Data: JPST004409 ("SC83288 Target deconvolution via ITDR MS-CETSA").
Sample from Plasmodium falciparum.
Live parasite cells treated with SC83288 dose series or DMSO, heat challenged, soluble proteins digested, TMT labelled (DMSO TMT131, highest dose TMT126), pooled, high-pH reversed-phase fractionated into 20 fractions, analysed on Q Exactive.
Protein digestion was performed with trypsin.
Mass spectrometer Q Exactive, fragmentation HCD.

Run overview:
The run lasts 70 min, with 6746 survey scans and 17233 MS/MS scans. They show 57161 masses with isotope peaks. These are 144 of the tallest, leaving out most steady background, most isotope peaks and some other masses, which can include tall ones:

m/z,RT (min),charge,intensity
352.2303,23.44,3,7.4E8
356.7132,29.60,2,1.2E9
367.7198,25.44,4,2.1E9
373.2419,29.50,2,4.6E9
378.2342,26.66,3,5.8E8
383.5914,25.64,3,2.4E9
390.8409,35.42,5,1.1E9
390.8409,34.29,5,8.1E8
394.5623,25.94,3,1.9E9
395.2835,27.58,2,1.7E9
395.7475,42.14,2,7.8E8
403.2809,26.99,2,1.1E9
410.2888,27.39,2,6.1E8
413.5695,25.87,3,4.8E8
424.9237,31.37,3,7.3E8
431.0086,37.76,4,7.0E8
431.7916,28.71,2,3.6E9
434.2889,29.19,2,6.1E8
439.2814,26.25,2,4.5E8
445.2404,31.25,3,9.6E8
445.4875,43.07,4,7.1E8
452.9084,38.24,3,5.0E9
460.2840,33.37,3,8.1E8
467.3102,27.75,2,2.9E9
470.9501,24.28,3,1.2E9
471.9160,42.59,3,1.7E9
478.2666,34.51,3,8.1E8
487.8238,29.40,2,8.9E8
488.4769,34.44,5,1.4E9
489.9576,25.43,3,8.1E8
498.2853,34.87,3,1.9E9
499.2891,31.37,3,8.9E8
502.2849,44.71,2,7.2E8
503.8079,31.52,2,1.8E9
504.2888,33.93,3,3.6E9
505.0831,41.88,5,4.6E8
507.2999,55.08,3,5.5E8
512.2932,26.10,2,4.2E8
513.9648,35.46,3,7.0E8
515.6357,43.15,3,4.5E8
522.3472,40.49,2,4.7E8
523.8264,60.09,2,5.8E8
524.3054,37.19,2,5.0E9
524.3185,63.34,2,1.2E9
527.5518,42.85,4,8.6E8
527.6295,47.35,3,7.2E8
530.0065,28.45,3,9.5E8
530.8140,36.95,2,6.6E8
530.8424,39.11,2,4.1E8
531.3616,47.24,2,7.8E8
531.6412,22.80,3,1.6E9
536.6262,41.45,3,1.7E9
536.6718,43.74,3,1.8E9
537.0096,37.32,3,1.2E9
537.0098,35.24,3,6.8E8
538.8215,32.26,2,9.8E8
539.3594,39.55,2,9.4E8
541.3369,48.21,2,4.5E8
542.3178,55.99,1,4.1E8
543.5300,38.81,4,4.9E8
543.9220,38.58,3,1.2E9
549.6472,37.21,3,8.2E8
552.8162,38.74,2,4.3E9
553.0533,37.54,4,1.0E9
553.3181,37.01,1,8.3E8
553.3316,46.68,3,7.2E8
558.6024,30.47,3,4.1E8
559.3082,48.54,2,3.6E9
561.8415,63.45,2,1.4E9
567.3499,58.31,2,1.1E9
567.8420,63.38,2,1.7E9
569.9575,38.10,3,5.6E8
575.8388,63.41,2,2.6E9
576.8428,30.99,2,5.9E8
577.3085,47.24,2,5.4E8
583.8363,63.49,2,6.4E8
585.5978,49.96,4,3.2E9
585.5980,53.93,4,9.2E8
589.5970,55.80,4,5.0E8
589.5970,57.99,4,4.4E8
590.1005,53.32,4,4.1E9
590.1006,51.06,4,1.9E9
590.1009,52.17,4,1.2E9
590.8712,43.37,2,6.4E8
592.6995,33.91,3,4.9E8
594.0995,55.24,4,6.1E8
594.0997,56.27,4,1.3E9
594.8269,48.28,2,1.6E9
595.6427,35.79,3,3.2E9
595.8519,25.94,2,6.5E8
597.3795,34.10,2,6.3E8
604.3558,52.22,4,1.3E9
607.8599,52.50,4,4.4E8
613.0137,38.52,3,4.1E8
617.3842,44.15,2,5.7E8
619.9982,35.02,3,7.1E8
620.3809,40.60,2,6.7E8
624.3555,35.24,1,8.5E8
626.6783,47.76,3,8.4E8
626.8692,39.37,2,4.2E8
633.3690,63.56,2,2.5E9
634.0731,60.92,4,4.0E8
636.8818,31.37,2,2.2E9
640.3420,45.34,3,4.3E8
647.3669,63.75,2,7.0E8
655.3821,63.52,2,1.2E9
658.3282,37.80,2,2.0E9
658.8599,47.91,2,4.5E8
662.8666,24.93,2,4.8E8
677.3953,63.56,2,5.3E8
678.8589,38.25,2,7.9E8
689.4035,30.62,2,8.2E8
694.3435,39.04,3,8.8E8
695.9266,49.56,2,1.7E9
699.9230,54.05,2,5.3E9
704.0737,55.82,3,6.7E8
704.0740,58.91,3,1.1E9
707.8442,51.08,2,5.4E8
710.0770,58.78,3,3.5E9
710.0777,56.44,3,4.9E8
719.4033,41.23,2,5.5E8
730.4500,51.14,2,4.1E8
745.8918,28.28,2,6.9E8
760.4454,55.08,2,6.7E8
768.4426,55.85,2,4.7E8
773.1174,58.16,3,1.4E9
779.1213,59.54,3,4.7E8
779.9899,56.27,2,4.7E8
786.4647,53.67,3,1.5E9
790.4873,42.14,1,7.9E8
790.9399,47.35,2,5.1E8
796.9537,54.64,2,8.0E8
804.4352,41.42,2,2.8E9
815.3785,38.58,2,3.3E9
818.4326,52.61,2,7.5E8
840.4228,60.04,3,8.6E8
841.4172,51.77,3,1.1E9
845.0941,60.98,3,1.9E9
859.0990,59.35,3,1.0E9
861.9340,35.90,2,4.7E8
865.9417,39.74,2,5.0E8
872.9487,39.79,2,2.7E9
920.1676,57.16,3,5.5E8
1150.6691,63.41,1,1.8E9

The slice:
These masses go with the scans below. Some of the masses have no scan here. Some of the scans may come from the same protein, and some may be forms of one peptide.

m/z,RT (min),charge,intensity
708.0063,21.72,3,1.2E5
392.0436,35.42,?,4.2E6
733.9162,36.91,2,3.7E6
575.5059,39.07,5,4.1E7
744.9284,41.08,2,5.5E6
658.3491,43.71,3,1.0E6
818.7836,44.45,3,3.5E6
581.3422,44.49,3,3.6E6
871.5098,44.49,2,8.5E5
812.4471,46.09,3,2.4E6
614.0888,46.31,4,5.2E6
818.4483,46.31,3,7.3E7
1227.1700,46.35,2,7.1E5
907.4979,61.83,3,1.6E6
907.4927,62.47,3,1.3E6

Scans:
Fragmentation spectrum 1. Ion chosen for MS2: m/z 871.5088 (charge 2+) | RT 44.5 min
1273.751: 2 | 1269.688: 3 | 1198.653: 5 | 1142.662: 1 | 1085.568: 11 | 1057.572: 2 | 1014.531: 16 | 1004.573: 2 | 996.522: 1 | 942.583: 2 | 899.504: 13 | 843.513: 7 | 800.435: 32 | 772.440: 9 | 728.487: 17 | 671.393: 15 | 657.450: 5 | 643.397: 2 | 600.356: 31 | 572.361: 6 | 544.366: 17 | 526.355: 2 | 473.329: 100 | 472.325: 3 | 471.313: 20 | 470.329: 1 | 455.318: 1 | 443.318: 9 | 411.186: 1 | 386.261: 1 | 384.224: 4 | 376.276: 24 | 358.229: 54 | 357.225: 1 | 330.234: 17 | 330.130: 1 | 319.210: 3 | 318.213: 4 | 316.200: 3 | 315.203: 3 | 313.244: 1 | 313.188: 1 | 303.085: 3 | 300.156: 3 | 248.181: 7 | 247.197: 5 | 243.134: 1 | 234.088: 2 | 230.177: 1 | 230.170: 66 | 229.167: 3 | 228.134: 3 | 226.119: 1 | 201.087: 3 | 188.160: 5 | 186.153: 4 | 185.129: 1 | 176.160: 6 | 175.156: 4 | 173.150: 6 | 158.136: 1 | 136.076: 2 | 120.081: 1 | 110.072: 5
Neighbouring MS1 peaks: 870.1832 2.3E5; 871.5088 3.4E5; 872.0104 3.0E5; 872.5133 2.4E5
Assignments: 376.276 (y1 +K[TMT6plex]), 473.329 (y2 +P), 544.366 (y3 +A), 657.450 (y4 +L), 728.487 (y5 +A), 843.513 (y6 +D), 942.583 (y7 +V), 1142.662 (y9 +AE), 358.229 (b1 +[TMT6plex]-Q), 471.313 (b2 +I), 600.356 (b3 +E), 671.393 (b4 +A), 800.435 (b5 +E), 899.504 (b6 +V), 1014.531 (b7 +D), 1085.568 (b8 +A), 1198.653 (b9 +L), 1269.688 (b10 +A), 455.318 (y2-H2O), 526.355 (y3-H2O), 996.522 (b7-H2O), 330.234 (a1), 443.318 (a2), 572.361 (a3), 643.397 (a4), 772.440 (a5), 1057.572 (a8), 185.129 (int(AL)), 201.087 (int(EA)), 243.134 (int(IE)), 300.156 (int(AEV)), 330.130 (int(EAE)), 230.170 (whole tag)
ID: [TMT6plex]-QIEAEVDALAPK[TMT6plex] (0.99)

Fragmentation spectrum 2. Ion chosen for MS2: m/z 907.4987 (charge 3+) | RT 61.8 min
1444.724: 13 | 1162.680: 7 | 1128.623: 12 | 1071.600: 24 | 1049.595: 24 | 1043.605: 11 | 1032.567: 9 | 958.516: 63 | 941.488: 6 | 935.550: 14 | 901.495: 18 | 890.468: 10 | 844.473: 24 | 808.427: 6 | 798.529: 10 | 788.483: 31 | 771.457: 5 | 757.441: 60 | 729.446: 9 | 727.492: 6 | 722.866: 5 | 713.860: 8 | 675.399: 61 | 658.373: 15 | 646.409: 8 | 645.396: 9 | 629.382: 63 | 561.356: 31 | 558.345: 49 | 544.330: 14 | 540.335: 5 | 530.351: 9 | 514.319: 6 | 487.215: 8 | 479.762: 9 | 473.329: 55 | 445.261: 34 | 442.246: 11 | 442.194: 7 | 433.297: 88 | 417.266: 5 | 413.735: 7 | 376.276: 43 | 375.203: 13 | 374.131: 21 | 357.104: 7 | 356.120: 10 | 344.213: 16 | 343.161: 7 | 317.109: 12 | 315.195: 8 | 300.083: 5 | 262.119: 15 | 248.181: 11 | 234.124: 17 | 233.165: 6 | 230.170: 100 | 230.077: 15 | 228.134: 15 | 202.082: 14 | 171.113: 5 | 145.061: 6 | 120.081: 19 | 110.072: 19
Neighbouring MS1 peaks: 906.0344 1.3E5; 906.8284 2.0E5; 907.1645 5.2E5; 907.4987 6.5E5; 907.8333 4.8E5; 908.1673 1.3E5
Assignments: 376.276 (y1 +K[TMT6plex]), 433.297 (y2 +G), 561.356 (y3 +Q), 675.399 (y4 +N), 788.483 (y5 +L), 935.550 (y6 +F), 1049.595 (y7 +N), 1162.680 (y8 +I), 344.213 (b1 +[TMT6plex]-N), 445.261 (b2 +T), 558.345 (b3 +L), 629.382 (b4 +A), 757.441 (b5 +Q), 844.473 (b6 +S), 901.495 (b7 +G), 958.516 (b8 +G), 1071.600 (b9 +L), 1128.623 (b10 +G), 1444.724 (b13 +SND), 544.330 (y3-NH3), 658.373 (y4-NH3), 771.457 (y5-NH3), 1032.567 (y7-NH3), 540.335 (b3-H2O), 941.488 (b8-NH3), 417.266 (a2), 530.351 (a3), 729.446 (a5), 1043.605 (a9), 145.061 (int(SG)), 171.113 (int(GL)), 202.082 (int(SN)), 228.134 (int(IN)), 230.077 (int(ND)), 234.124 (int(NF-CO)), 262.119 (int(NF)), 317.109 (int(SND)), 343.161 (int(NDL)), 374.131 (int(GSND)), 375.203 (int(INF)), 120.081 (imm(F)), 230.170 (whole tag)
ID: [TMT6plex]-NTLAQSGGLGSNDLINFLNQGK[TMT6plex] isolated at M+1 (0.99)

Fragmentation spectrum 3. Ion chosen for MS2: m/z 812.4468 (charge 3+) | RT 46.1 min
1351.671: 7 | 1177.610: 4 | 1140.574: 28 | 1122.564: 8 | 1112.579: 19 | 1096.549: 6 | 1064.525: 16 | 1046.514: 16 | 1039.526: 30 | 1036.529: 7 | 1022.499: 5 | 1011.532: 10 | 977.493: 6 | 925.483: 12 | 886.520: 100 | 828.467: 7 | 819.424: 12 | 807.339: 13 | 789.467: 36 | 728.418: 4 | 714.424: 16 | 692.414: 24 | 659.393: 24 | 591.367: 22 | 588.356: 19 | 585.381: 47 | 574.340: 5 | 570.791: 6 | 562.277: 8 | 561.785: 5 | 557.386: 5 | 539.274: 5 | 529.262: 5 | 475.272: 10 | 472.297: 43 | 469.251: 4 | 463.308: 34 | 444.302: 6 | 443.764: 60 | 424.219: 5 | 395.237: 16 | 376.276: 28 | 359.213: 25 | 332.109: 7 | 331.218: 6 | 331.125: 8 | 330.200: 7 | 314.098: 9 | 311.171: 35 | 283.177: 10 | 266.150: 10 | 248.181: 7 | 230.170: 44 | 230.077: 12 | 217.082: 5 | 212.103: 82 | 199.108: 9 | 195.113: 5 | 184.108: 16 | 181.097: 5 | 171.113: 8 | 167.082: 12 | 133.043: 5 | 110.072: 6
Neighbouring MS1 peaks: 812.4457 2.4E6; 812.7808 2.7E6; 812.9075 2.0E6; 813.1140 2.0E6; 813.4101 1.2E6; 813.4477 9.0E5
Assignments: 376.276 (y1 +K[TMT6plex]), 463.308 (y2 +S), 591.367 (y3 +Q), 692.414 (y4 +T), 789.467 (y5 +P), 395.237 (y5++), 886.520 (y6 +P), 443.764 (y6++), 359.213 (b1 +[TMT6plex]-E), 472.297 (b2 +L), 585.381 (b3 +I), 714.424 (b4 +E), 828.467 (b5 +N), 925.483 (b6 +N[Ammonia-loss]), 1039.526 (b7 +N), 1140.574 (b8 +T), 1351.671 (b10 +PN), 574.340 (y3-NH3), 1022.499 (b7-NH3), 1122.564 (b8-H2O), 331.218 (a1), 444.302 (a2), 557.386 (a3), 1011.532 (a7), 1112.579 (a8), 171.113 (int(TP-CO)), 181.097 (int(TP-H2O)), 184.108 (int(PN-CO)), 195.113 (int(PP)), 199.108 (int(TP)), 212.103 (int(PN)), 311.171 (int(PNV)), 424.219 (int(PPTQ)), 230.170 (whole tag)
ID: [TMT6plex]-ELIENN[Ammonia-loss]NTPNVVPPTQSK[TMT6plex] (0.65); [TMT6plex]-ELIENNN[Ammonia-loss]TPNVVPPTQSK[TMT6plex] (0.05)
Localization is not certain.

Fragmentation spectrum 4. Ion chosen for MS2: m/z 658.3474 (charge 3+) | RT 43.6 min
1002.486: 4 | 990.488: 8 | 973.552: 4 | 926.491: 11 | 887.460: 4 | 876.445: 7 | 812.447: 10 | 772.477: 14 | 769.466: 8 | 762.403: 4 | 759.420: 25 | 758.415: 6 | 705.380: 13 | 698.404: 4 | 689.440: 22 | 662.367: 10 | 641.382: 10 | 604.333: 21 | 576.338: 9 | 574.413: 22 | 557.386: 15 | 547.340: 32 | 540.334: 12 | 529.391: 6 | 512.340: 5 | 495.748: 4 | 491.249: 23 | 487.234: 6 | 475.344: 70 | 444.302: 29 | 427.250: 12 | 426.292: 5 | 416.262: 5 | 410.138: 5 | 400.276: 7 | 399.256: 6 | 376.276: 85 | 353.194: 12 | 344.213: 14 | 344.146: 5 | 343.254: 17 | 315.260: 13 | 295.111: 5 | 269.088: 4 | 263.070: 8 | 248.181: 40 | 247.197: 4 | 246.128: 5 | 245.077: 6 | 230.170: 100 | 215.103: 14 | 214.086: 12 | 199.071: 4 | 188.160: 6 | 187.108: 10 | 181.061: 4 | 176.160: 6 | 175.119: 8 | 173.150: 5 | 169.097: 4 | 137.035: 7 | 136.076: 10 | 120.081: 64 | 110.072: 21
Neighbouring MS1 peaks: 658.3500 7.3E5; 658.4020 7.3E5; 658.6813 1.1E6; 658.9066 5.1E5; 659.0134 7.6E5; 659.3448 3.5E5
Assignments: 376.276 (y1 +K[TMT6plex]), 475.344 (y2 +V), 574.413 (y3 +V), 689.440 (y4 +D), 344.213 (b1 +[TMT6plex]-N), 491.249 (b2 +M[Oxidation]), 604.333 (b3 +I), 705.380 (b4 +T), 762.403 (b5 +G), 876.445 (b6 +N), 990.488 (b7 +N), 557.386 (y3-NH3), 772.477 (y5-CH4SO), 427.250 (b2-CH4SO), 540.334 (b3-CH4SO), 641.382 (b4-CH4SO), 698.404 (b5-CH4SO), 812.447 (b6-CH4SO), 926.491 (b7-CH4SO), 576.338 (a3), 410.138 (int(FM[Oxidation]D)), 120.081 (imm(F)), 230.170 (whole tag)
ID: [TMT6plex]-NM[Oxidation]ITGNNFM[Oxidation]DVVK[TMT6plex] (0.99)

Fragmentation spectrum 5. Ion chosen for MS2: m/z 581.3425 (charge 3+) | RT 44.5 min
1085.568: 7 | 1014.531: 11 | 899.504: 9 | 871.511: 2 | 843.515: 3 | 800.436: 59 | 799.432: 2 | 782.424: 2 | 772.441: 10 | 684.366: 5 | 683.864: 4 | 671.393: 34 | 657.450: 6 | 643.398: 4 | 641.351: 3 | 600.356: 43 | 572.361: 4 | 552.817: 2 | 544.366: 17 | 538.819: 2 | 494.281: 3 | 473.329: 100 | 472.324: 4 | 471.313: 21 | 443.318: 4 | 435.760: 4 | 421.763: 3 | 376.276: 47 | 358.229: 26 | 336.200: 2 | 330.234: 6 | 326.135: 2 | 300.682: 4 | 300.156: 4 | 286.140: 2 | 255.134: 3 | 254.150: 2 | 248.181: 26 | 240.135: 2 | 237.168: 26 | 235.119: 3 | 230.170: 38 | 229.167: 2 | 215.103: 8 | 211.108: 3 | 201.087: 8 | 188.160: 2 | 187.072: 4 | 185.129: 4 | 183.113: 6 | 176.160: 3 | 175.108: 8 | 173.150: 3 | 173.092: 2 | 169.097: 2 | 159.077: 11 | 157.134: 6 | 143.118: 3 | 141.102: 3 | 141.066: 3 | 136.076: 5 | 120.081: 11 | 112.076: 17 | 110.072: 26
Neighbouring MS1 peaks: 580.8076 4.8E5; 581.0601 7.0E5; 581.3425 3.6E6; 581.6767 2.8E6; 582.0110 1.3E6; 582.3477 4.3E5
Same neutral mass as scan 1, in a different charge state and at about the same time. The peaks in common include scan 1's b6, b7, b8, y1, y2, y3, y4 and y6.
Assignments: 376.276 (y1 +K[TMT6plex]), 473.329 (y2 +P), 237.168 (y2++), 544.366 (y3 +A), 657.450 (y4 +L), 843.515 (y6 +DA), 358.229 (b1 +[TMT6plex]-Q), 471.313 (b2 +I), 600.356 (b3 +E), 671.393 (b4 +A), 800.436 (b5 +E), 899.504 (b6 +V), 1014.531 (b7 +D), 1085.568 (b8 +A), 782.424 (b5-H2O), 330.234 (a1), 443.318 (a2), 572.361 (a3), 643.398 (a4), 772.441 (a5), 871.511 (p++), 141.102 (int(AP-CO)), 157.134 (int(AL-CO)), 159.077 (int(DA-CO)), 169.097 (int(AP)), 173.092 (int(EA-CO)), 185.129 (int(AL)), 187.072 (int(DA)), 201.087 (int(EA)), 215.103 (int(VD)), 286.140 (int(VDA)), 300.156 (int(AEV)), 230.170 (whole tag)
ID: [TMT6plex]-QIEAEVDALAPK[TMT6plex] (0.99)

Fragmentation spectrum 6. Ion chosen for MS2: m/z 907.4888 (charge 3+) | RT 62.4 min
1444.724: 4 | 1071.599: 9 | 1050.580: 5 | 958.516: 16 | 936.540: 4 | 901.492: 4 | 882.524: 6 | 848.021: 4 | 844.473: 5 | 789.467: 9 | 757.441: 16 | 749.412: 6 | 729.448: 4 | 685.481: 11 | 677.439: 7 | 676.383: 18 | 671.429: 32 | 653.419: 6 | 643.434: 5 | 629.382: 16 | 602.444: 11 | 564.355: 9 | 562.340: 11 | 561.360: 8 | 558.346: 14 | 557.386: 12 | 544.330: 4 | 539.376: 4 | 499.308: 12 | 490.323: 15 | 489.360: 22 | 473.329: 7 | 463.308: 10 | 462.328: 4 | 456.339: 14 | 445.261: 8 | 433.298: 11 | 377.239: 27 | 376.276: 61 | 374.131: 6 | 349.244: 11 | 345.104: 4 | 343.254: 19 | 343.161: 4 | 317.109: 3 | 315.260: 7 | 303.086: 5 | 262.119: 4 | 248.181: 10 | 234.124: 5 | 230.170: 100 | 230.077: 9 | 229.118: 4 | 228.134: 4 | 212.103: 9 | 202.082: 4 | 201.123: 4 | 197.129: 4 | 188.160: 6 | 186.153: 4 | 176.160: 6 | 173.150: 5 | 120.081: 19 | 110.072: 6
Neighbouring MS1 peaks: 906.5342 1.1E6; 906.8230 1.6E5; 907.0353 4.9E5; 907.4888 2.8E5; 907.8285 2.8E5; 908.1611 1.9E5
Assignments: 376.276 (y1 +K[TMT6plex]), 433.298 (y2 +G), 561.360 (y3 +Q), 676.383 (y4 +N[Deamidated]), 789.467 (y5 +L), 936.540 (y6 +F), 1050.580 (y7 +N), 445.261 (b2 +[TMT6plex]-NT), 558.346 (b3 +L), 629.382 (b4 +A), 757.441 (b5 +Q), 844.473 (b6 +S), 901.492 (b7 +G), 958.516 (b8 +G), 1071.599 (b9 +L), 1444.724 (b13), 544.330 (y3-NH3), 729.448 (a5), 202.082 (int(SGG)), 228.134 (int(GGL)), 317.109 (int(SND)), 343.161 (int(NDL)), 374.131 (int(GSND)), 120.081 (imm(F)), 230.170 (whole tag)
ID: [TMT6plex]-NTLAQSGGLGSNDLINFLN[Deamidated]QGK[TMT6plex] (0.55); [TMT6plex]-NTLAQSGGLGSNDLINFLNQ[Deamidated]GK[TMT6plex] (0.40)
Localization is not certain.

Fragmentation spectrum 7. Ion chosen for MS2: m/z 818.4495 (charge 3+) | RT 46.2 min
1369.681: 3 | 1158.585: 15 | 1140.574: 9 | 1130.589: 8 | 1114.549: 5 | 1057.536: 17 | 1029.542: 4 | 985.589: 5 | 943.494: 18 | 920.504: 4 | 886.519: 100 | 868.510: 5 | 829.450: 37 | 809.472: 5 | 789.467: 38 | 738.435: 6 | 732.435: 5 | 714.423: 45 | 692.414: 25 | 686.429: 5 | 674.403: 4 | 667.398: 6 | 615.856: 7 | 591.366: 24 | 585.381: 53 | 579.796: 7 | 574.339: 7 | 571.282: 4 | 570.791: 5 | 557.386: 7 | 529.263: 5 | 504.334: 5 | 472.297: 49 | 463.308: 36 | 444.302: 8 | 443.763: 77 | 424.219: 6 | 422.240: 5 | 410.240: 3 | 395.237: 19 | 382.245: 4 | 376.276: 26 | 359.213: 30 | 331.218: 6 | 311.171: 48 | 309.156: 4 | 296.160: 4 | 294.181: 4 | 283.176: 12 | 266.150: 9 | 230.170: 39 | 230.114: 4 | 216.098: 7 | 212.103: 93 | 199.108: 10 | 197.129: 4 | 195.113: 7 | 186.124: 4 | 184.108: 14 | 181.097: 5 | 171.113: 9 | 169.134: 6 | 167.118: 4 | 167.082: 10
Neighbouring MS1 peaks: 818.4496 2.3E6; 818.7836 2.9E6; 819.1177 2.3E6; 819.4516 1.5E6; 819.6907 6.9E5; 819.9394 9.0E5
Assignments: 376.276 (y1 +K[TMT6plex]), 463.308 (y2 +S), 591.366 (y3 +Q), 692.414 (y4 +T), 789.467 (y5 +P), 395.237 (y5++), 886.519 (y6 +P), 443.763 (y6++), 985.589 (y7 +V), 359.213 (b1 +[TMT6plex]-E), 472.297 (b2 +L), 585.381 (b3 +I), 714.423 (b4 +E), 829.450 (b5 +N[Deamidated]), 943.494 (b6 +N), 1057.536 (b7 +N), 1158.585 (b8 +T), 1369.681 (b10 +PN), 574.339 (y3-NH3), 674.403 (y4-H2O), 868.510 (y6-H2O), 1140.574 (b8-H2O), 331.218 (a1), 444.302 (a2), 557.386 (a3), 686.429 (a4), 1029.542 (a7), 1130.589 (a8), 167.118 (int(PP-CO)), 169.134 (int(VP-CO)), 171.113 (int(TP-CO)), 181.097 (int(TP-H2O)), 184.108 (int(PN-CO)), 195.113 (int(PP)), 197.129 (int(VP)), 199.108 (int(TP)), 212.103 (int(PN)), 216.098 (int(NT)), 230.114 (int(TQ)), 294.181 (int(VPP)), 296.160 (int(PPT)), 311.171 (int(PNV)), 410.240 (int(PNVV)), 424.219 (int(PPTQ)), 230.170 (whole tag)
ID: [TMT6plex]-ELIEN[Deamidated]NNTPNVVPPTQSK[TMT6plex] (0.98)

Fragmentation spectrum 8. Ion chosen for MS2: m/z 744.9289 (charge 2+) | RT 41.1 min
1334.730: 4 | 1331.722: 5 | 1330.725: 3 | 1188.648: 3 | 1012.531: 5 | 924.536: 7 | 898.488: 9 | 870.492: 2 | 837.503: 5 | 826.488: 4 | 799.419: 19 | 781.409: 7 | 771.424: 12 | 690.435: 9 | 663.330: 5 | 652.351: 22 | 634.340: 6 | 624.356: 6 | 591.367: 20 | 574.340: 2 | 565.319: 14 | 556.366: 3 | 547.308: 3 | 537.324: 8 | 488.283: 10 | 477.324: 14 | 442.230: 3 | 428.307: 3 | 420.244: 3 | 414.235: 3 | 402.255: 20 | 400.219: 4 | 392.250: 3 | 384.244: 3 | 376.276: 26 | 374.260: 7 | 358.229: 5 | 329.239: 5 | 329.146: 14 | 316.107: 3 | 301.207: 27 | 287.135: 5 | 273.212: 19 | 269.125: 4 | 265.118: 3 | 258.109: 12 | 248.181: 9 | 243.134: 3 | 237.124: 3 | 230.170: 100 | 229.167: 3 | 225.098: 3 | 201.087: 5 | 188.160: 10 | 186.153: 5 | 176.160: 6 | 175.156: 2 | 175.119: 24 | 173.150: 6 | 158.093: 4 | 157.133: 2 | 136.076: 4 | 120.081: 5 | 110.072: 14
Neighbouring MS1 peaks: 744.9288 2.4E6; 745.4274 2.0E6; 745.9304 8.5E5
Assignments: 376.276 (y1 +K[TMT6plex]), 477.324 (y2 +T), 591.367 (y3 +N), 690.435 (y4 +V), 837.503 (y5 +F), 924.536 (y6 +S), 1188.648 (y8 +TY), 301.207 (b1 +[TMT6plex]-A), 402.255 (b2 +T), 565.319 (b3 +Y), 652.351 (b4 +S), 799.419 (b5 +F), 898.488 (b6 +V), 1012.531 (b7 +N), 574.340 (y3-NH3), 384.244 (b2-H2O), 547.308 (b3-H2O), 634.340 (b4-H2O), 781.409 (b5-H2O), 273.212 (a1), 374.260 (a2), 537.324 (a3), 624.356 (a4), 771.424 (a5), 870.492 (a6), 237.124 (int(TY-CO)), 265.118 (int(TY)), 120.081 (imm(F)), 136.076 (imm(Y)), 230.170 (whole tag)
ID: [TMT6plex]-ATYSFVNTK[TMT6plex] (0.99)

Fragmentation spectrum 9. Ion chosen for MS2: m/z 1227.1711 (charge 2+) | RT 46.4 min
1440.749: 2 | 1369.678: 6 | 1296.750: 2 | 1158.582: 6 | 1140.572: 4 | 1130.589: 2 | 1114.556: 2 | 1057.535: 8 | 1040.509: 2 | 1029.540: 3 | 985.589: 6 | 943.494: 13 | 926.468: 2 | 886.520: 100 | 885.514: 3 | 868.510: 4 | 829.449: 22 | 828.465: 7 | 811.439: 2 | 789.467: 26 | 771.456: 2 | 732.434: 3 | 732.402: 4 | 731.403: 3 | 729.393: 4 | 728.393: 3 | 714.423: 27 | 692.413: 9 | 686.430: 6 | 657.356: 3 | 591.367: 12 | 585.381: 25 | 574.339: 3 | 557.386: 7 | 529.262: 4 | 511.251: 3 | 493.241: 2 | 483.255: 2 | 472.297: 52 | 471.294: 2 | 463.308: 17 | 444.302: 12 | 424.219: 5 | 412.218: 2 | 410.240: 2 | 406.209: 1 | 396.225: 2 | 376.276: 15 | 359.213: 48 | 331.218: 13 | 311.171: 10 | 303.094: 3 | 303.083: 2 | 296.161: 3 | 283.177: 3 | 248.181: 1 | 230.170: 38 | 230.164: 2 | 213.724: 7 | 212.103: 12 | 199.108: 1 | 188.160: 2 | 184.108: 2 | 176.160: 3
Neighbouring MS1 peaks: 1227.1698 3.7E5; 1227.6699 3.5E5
The same neutral mass as scan 7, at another charge and at about the same time. Shared peaks include scan 7's b10, y1, y2, y3, y4, y5, y6 and y7.
Assignments: 376.276 (y1 +K[TMT6plex]), 463.308 (y2 +S), 591.367 (y3 +Q), 692.413 (y4 +T), 789.467 (y5 +P), 886.520 (y6 +P), 985.589 (y7 +V), 359.213 (b1 +[TMT6plex]-E), 472.297 (b2 +L), 585.381 (b3 +I), 714.423 (b4 +E), 829.449 (b5 +N[Deamidated]), 943.494 (b6 +N), 1057.535 (b7 +N), 1158.582 (b8 +T), 1369.678 (b10 +PN), 574.339 (y3-NH3), 771.456 (y5-H2O), 868.510 (y6-H2O), 811.439 (b5-H2O), 926.468 (b6-NH3), 1040.509 (b7-NH3), 1140.572 (b8-H2O), 331.218 (a1), 444.302 (a2), 557.386 (a3), 686.430 (a4), 1029.540 (a7), 1130.589 (a8), 184.108 (int(PN-CO)), 199.108 (int(TP)), 212.103 (int(PN)), 296.161 (int(PPT)), 311.171 (int(PNV)), 410.240 (int(PNVV)), 412.218 (int(TPNV)), 424.219 (int(PPTQ)), 511.251 (int(PPTQS)), 230.170 (whole tag)
ID: [TMT6plex]-ELIEN[Deamidated]NNTPNVVPPTQSK[TMT6plex] (0.70); [TMT6plex]-ELIENN[Deamidated]NTPNVVPPTQSK[TMT6plex] (0.25)
Localization is not certain.

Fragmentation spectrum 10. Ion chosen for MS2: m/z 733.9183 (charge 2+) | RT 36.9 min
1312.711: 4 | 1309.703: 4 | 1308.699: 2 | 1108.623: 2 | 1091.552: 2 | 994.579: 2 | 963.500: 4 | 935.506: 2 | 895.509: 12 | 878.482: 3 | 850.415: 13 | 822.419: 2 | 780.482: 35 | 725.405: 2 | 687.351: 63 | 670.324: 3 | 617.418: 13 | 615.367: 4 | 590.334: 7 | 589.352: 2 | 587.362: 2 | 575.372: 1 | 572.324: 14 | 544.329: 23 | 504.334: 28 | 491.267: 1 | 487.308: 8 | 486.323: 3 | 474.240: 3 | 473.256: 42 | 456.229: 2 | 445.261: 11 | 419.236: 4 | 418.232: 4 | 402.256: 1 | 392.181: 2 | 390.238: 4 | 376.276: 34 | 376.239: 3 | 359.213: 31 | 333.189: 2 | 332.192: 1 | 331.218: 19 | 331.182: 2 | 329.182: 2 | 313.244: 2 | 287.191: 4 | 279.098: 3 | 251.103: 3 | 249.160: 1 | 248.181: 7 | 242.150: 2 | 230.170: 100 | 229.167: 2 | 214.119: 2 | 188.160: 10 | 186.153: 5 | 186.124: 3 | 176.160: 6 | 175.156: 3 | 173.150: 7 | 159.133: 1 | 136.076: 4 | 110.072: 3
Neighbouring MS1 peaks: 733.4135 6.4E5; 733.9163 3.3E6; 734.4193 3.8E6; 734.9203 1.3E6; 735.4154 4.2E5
Assignments: 376.276 (y1 +K[TMT6plex]), 504.334 (y2 +Q), 617.418 (y3 +I), 780.482 (y4 +Y), 895.509 (y5 +D), 994.579 (y6 +V), 1108.623 (y7 +N), 359.213 (b1 +[TMT6plex]-E), 473.256 (b2 +N), 572.324 (b3 +V), 687.351 (b4 +D), 850.415 (b5 +Y), 963.500 (b6 +I), 1091.552 (b7 +Q), 486.323 (y2-H2O), 487.308 (y2-NH3), 878.482 (y5-NH3), 456.229 (b2-NH3), 670.324 (b4-NH3), 331.218 (a1), 445.261 (a2), 544.329 (a3), 822.419 (a5), 935.506 (a6), 725.405 (p-NH3++), 186.124 (int(NV-CO)), 214.119 (int(NV)), 242.150 (int(IQ)), 251.103 (int(DY-CO)), 279.098 (int(DY)), 392.181 (int(DYI)), 136.076 (imm(Y)), 230.170 (whole tag)
ID: [TMT6plex]-ENVDYIQK[TMT6plex] (0.99)

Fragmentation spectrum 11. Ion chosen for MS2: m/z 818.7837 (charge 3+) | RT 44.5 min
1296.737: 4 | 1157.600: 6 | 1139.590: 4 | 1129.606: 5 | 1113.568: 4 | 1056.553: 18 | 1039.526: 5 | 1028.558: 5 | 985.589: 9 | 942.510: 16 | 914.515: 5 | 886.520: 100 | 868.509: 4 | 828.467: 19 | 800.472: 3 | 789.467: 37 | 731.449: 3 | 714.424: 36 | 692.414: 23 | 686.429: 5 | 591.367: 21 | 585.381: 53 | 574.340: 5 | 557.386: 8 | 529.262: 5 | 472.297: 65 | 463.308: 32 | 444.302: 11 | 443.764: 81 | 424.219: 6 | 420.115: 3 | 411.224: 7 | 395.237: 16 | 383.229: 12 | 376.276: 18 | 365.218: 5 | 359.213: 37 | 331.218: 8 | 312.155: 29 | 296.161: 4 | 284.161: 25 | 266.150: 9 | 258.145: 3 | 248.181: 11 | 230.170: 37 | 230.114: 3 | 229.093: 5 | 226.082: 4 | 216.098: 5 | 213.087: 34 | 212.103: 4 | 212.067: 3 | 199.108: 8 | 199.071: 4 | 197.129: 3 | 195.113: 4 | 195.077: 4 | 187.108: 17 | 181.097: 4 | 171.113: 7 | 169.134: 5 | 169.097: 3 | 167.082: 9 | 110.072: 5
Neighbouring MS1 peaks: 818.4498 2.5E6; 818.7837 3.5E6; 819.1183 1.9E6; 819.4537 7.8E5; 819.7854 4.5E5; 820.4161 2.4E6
Assignments: 376.276 (y1 +K[TMT6plex]), 463.308 (y2 +S), 591.367 (y3 +Q), 692.414 (y4 +T), 789.467 (y5 +P), 395.237 (y5++), 886.520 (y6 +P), 443.764 (y6++), 985.589 (y7 +V), 1296.737 (y10 +PN[Deamidated]V), 359.213 (b1 +[TMT6plex]-E), 472.297 (b2 +L), 585.381 (b3 +I), 714.424 (b4 +E), 828.467 (b5 +N), 942.510 (b6 +N), 1056.553 (b7 +N), 1157.600 (b8 +T), 574.340 (y3-NH3), 868.509 (y6-H2O), 1039.526 (b7-NH3), 1139.590 (b8-H2O), 331.218 (a1), 444.302 (a2), 557.386 (a3), 686.429 (a4), 800.472 (a5), 914.515 (a6), 1028.558 (a7), 1129.606 (a8), 169.134 (int(VP-CO)), 171.113 (int(TP-CO)), 181.097 (int(TP-H2O)), 195.113 (int(PP)), 197.129 (int(VP)), 199.108 (int(TP)), 212.103 (int(TQ-H2O)), 213.087 (int(PN[Deamidated])), 216.098 (int(NT)), 229.093 (int(NN)), 230.114 (int(TQ)), 296.161 (int(PPT)), 312.155 (int(PN[Deamidated]V)), 411.224 (int(PN[Deamidated]VV)), 424.219 (int(PPTQ)), 230.170 (whole tag)
ID: [TMT6plex]-ELIENNNTPN[Deamidated]VVPPTQSK[TMT6plex] isolated at M+1 (0.90)

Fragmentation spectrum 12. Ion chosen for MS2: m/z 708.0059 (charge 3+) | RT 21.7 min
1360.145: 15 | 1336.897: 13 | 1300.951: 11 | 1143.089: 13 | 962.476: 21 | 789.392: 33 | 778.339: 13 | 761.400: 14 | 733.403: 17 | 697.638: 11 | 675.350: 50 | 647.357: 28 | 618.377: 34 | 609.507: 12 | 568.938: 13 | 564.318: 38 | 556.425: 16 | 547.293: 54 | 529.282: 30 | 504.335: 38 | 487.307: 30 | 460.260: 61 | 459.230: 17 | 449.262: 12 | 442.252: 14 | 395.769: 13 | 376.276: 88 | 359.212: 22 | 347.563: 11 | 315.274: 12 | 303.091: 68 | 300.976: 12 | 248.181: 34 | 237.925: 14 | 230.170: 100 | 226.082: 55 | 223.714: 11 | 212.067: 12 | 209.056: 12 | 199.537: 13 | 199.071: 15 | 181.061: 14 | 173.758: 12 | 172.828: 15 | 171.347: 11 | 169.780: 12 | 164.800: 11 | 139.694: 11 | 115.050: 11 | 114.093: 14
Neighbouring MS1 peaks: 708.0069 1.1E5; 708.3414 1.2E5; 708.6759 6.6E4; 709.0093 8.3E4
Assignments: 376.276 (y1 +K[TMT6plex]), 504.335 (y2 +Q), 618.377 (y3 +N), 733.403 (y4 +D), 962.476 (y6 +N[Deamidated]N), 359.212 (b1 +[TMT6plex]-E), 460.260 (b2 +T), 547.293 (b3 +S), 675.350 (b4 +Q), 789.392 (b5 +N), 487.307 (y2-NH3), 442.252 (b2-H2O), 529.282 (b3-H2O), 647.357 (a4), 761.400 (a5), 230.170 (whole tag)
ID: [TMT6plex]-ETSQNQNEN[Deamidated]NDNQK[TMT6plex] (0.45); [TMT6plex]-ETSQNQNENN[Deamidated]DNQK[TMT6plex] (0.40)

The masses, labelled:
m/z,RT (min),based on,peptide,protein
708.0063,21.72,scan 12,[TMT6plex]-ETSQNQNEN[Deamidated]NDNQK[TMT6plex] (uncertain),MSP9
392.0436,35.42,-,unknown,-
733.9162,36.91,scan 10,[TMT6plex]-ENVDYIQK[TMT6plex],MSP9
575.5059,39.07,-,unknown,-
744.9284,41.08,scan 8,[TMT6plex]-ATYSFVNTK[TMT6plex],MSP9
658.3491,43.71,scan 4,[TMT6plex]-NM[Oxidation]ITGNNFM[Oxidation]DVVK[TMT6plex],MSP9
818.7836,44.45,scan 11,[TMT6plex]-ELIENNNTPN[Deamidated]VVPPTQSK[TMT6plex] isolated at M+1,MSP9
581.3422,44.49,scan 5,[TMT6plex]-QIEAEVDALAPK[TMT6plex],MSP9
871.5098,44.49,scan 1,[TMT6plex]-QIEAEVDALAPK[TMT6plex],MSP9
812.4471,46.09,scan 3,[TMT6plex]-ELIENN[Ammonia-loss]NTPNVVPPTQSK[TMT6plex] (uncertain),"MSP9, if the peptide is right"
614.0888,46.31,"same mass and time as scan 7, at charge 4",[TMT6plex]-ELIEN[Deamidated]NNTPNVVPPTQSK[TMT6plex],MSP9
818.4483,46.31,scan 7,[TMT6plex]-ELIEN[Deamidated]NNTPNVVPPTQSK[TMT6plex],MSP9
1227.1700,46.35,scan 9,[TMT6plex]-ELIEN[Deamidated]NNTPNVVPPTQSK[TMT6plex] (site uncertain),MSP9
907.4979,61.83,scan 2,[TMT6plex]-NTLAQSGGLGSNDLINFLNQGK[TMT6plex] isolated at M+1,MSP9
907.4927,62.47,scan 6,[TMT6plex]-NTLAQSGGLGSNDLINFLN[Deamidated]QGK[TMT6plex] (site uncertain),MSP9

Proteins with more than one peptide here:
- Scans 1, 2, 4, 5, 6, 7, 8, 9, 10, 11 and 12: 7 peptides of Merozoite surface protein 9 (MSP9, Q8I5D2). These scans cover residues 167-174, 187-195, 209-222, 299-333, 507-524 and 661-672 of its 743 residues. Scan 3 may belong here too.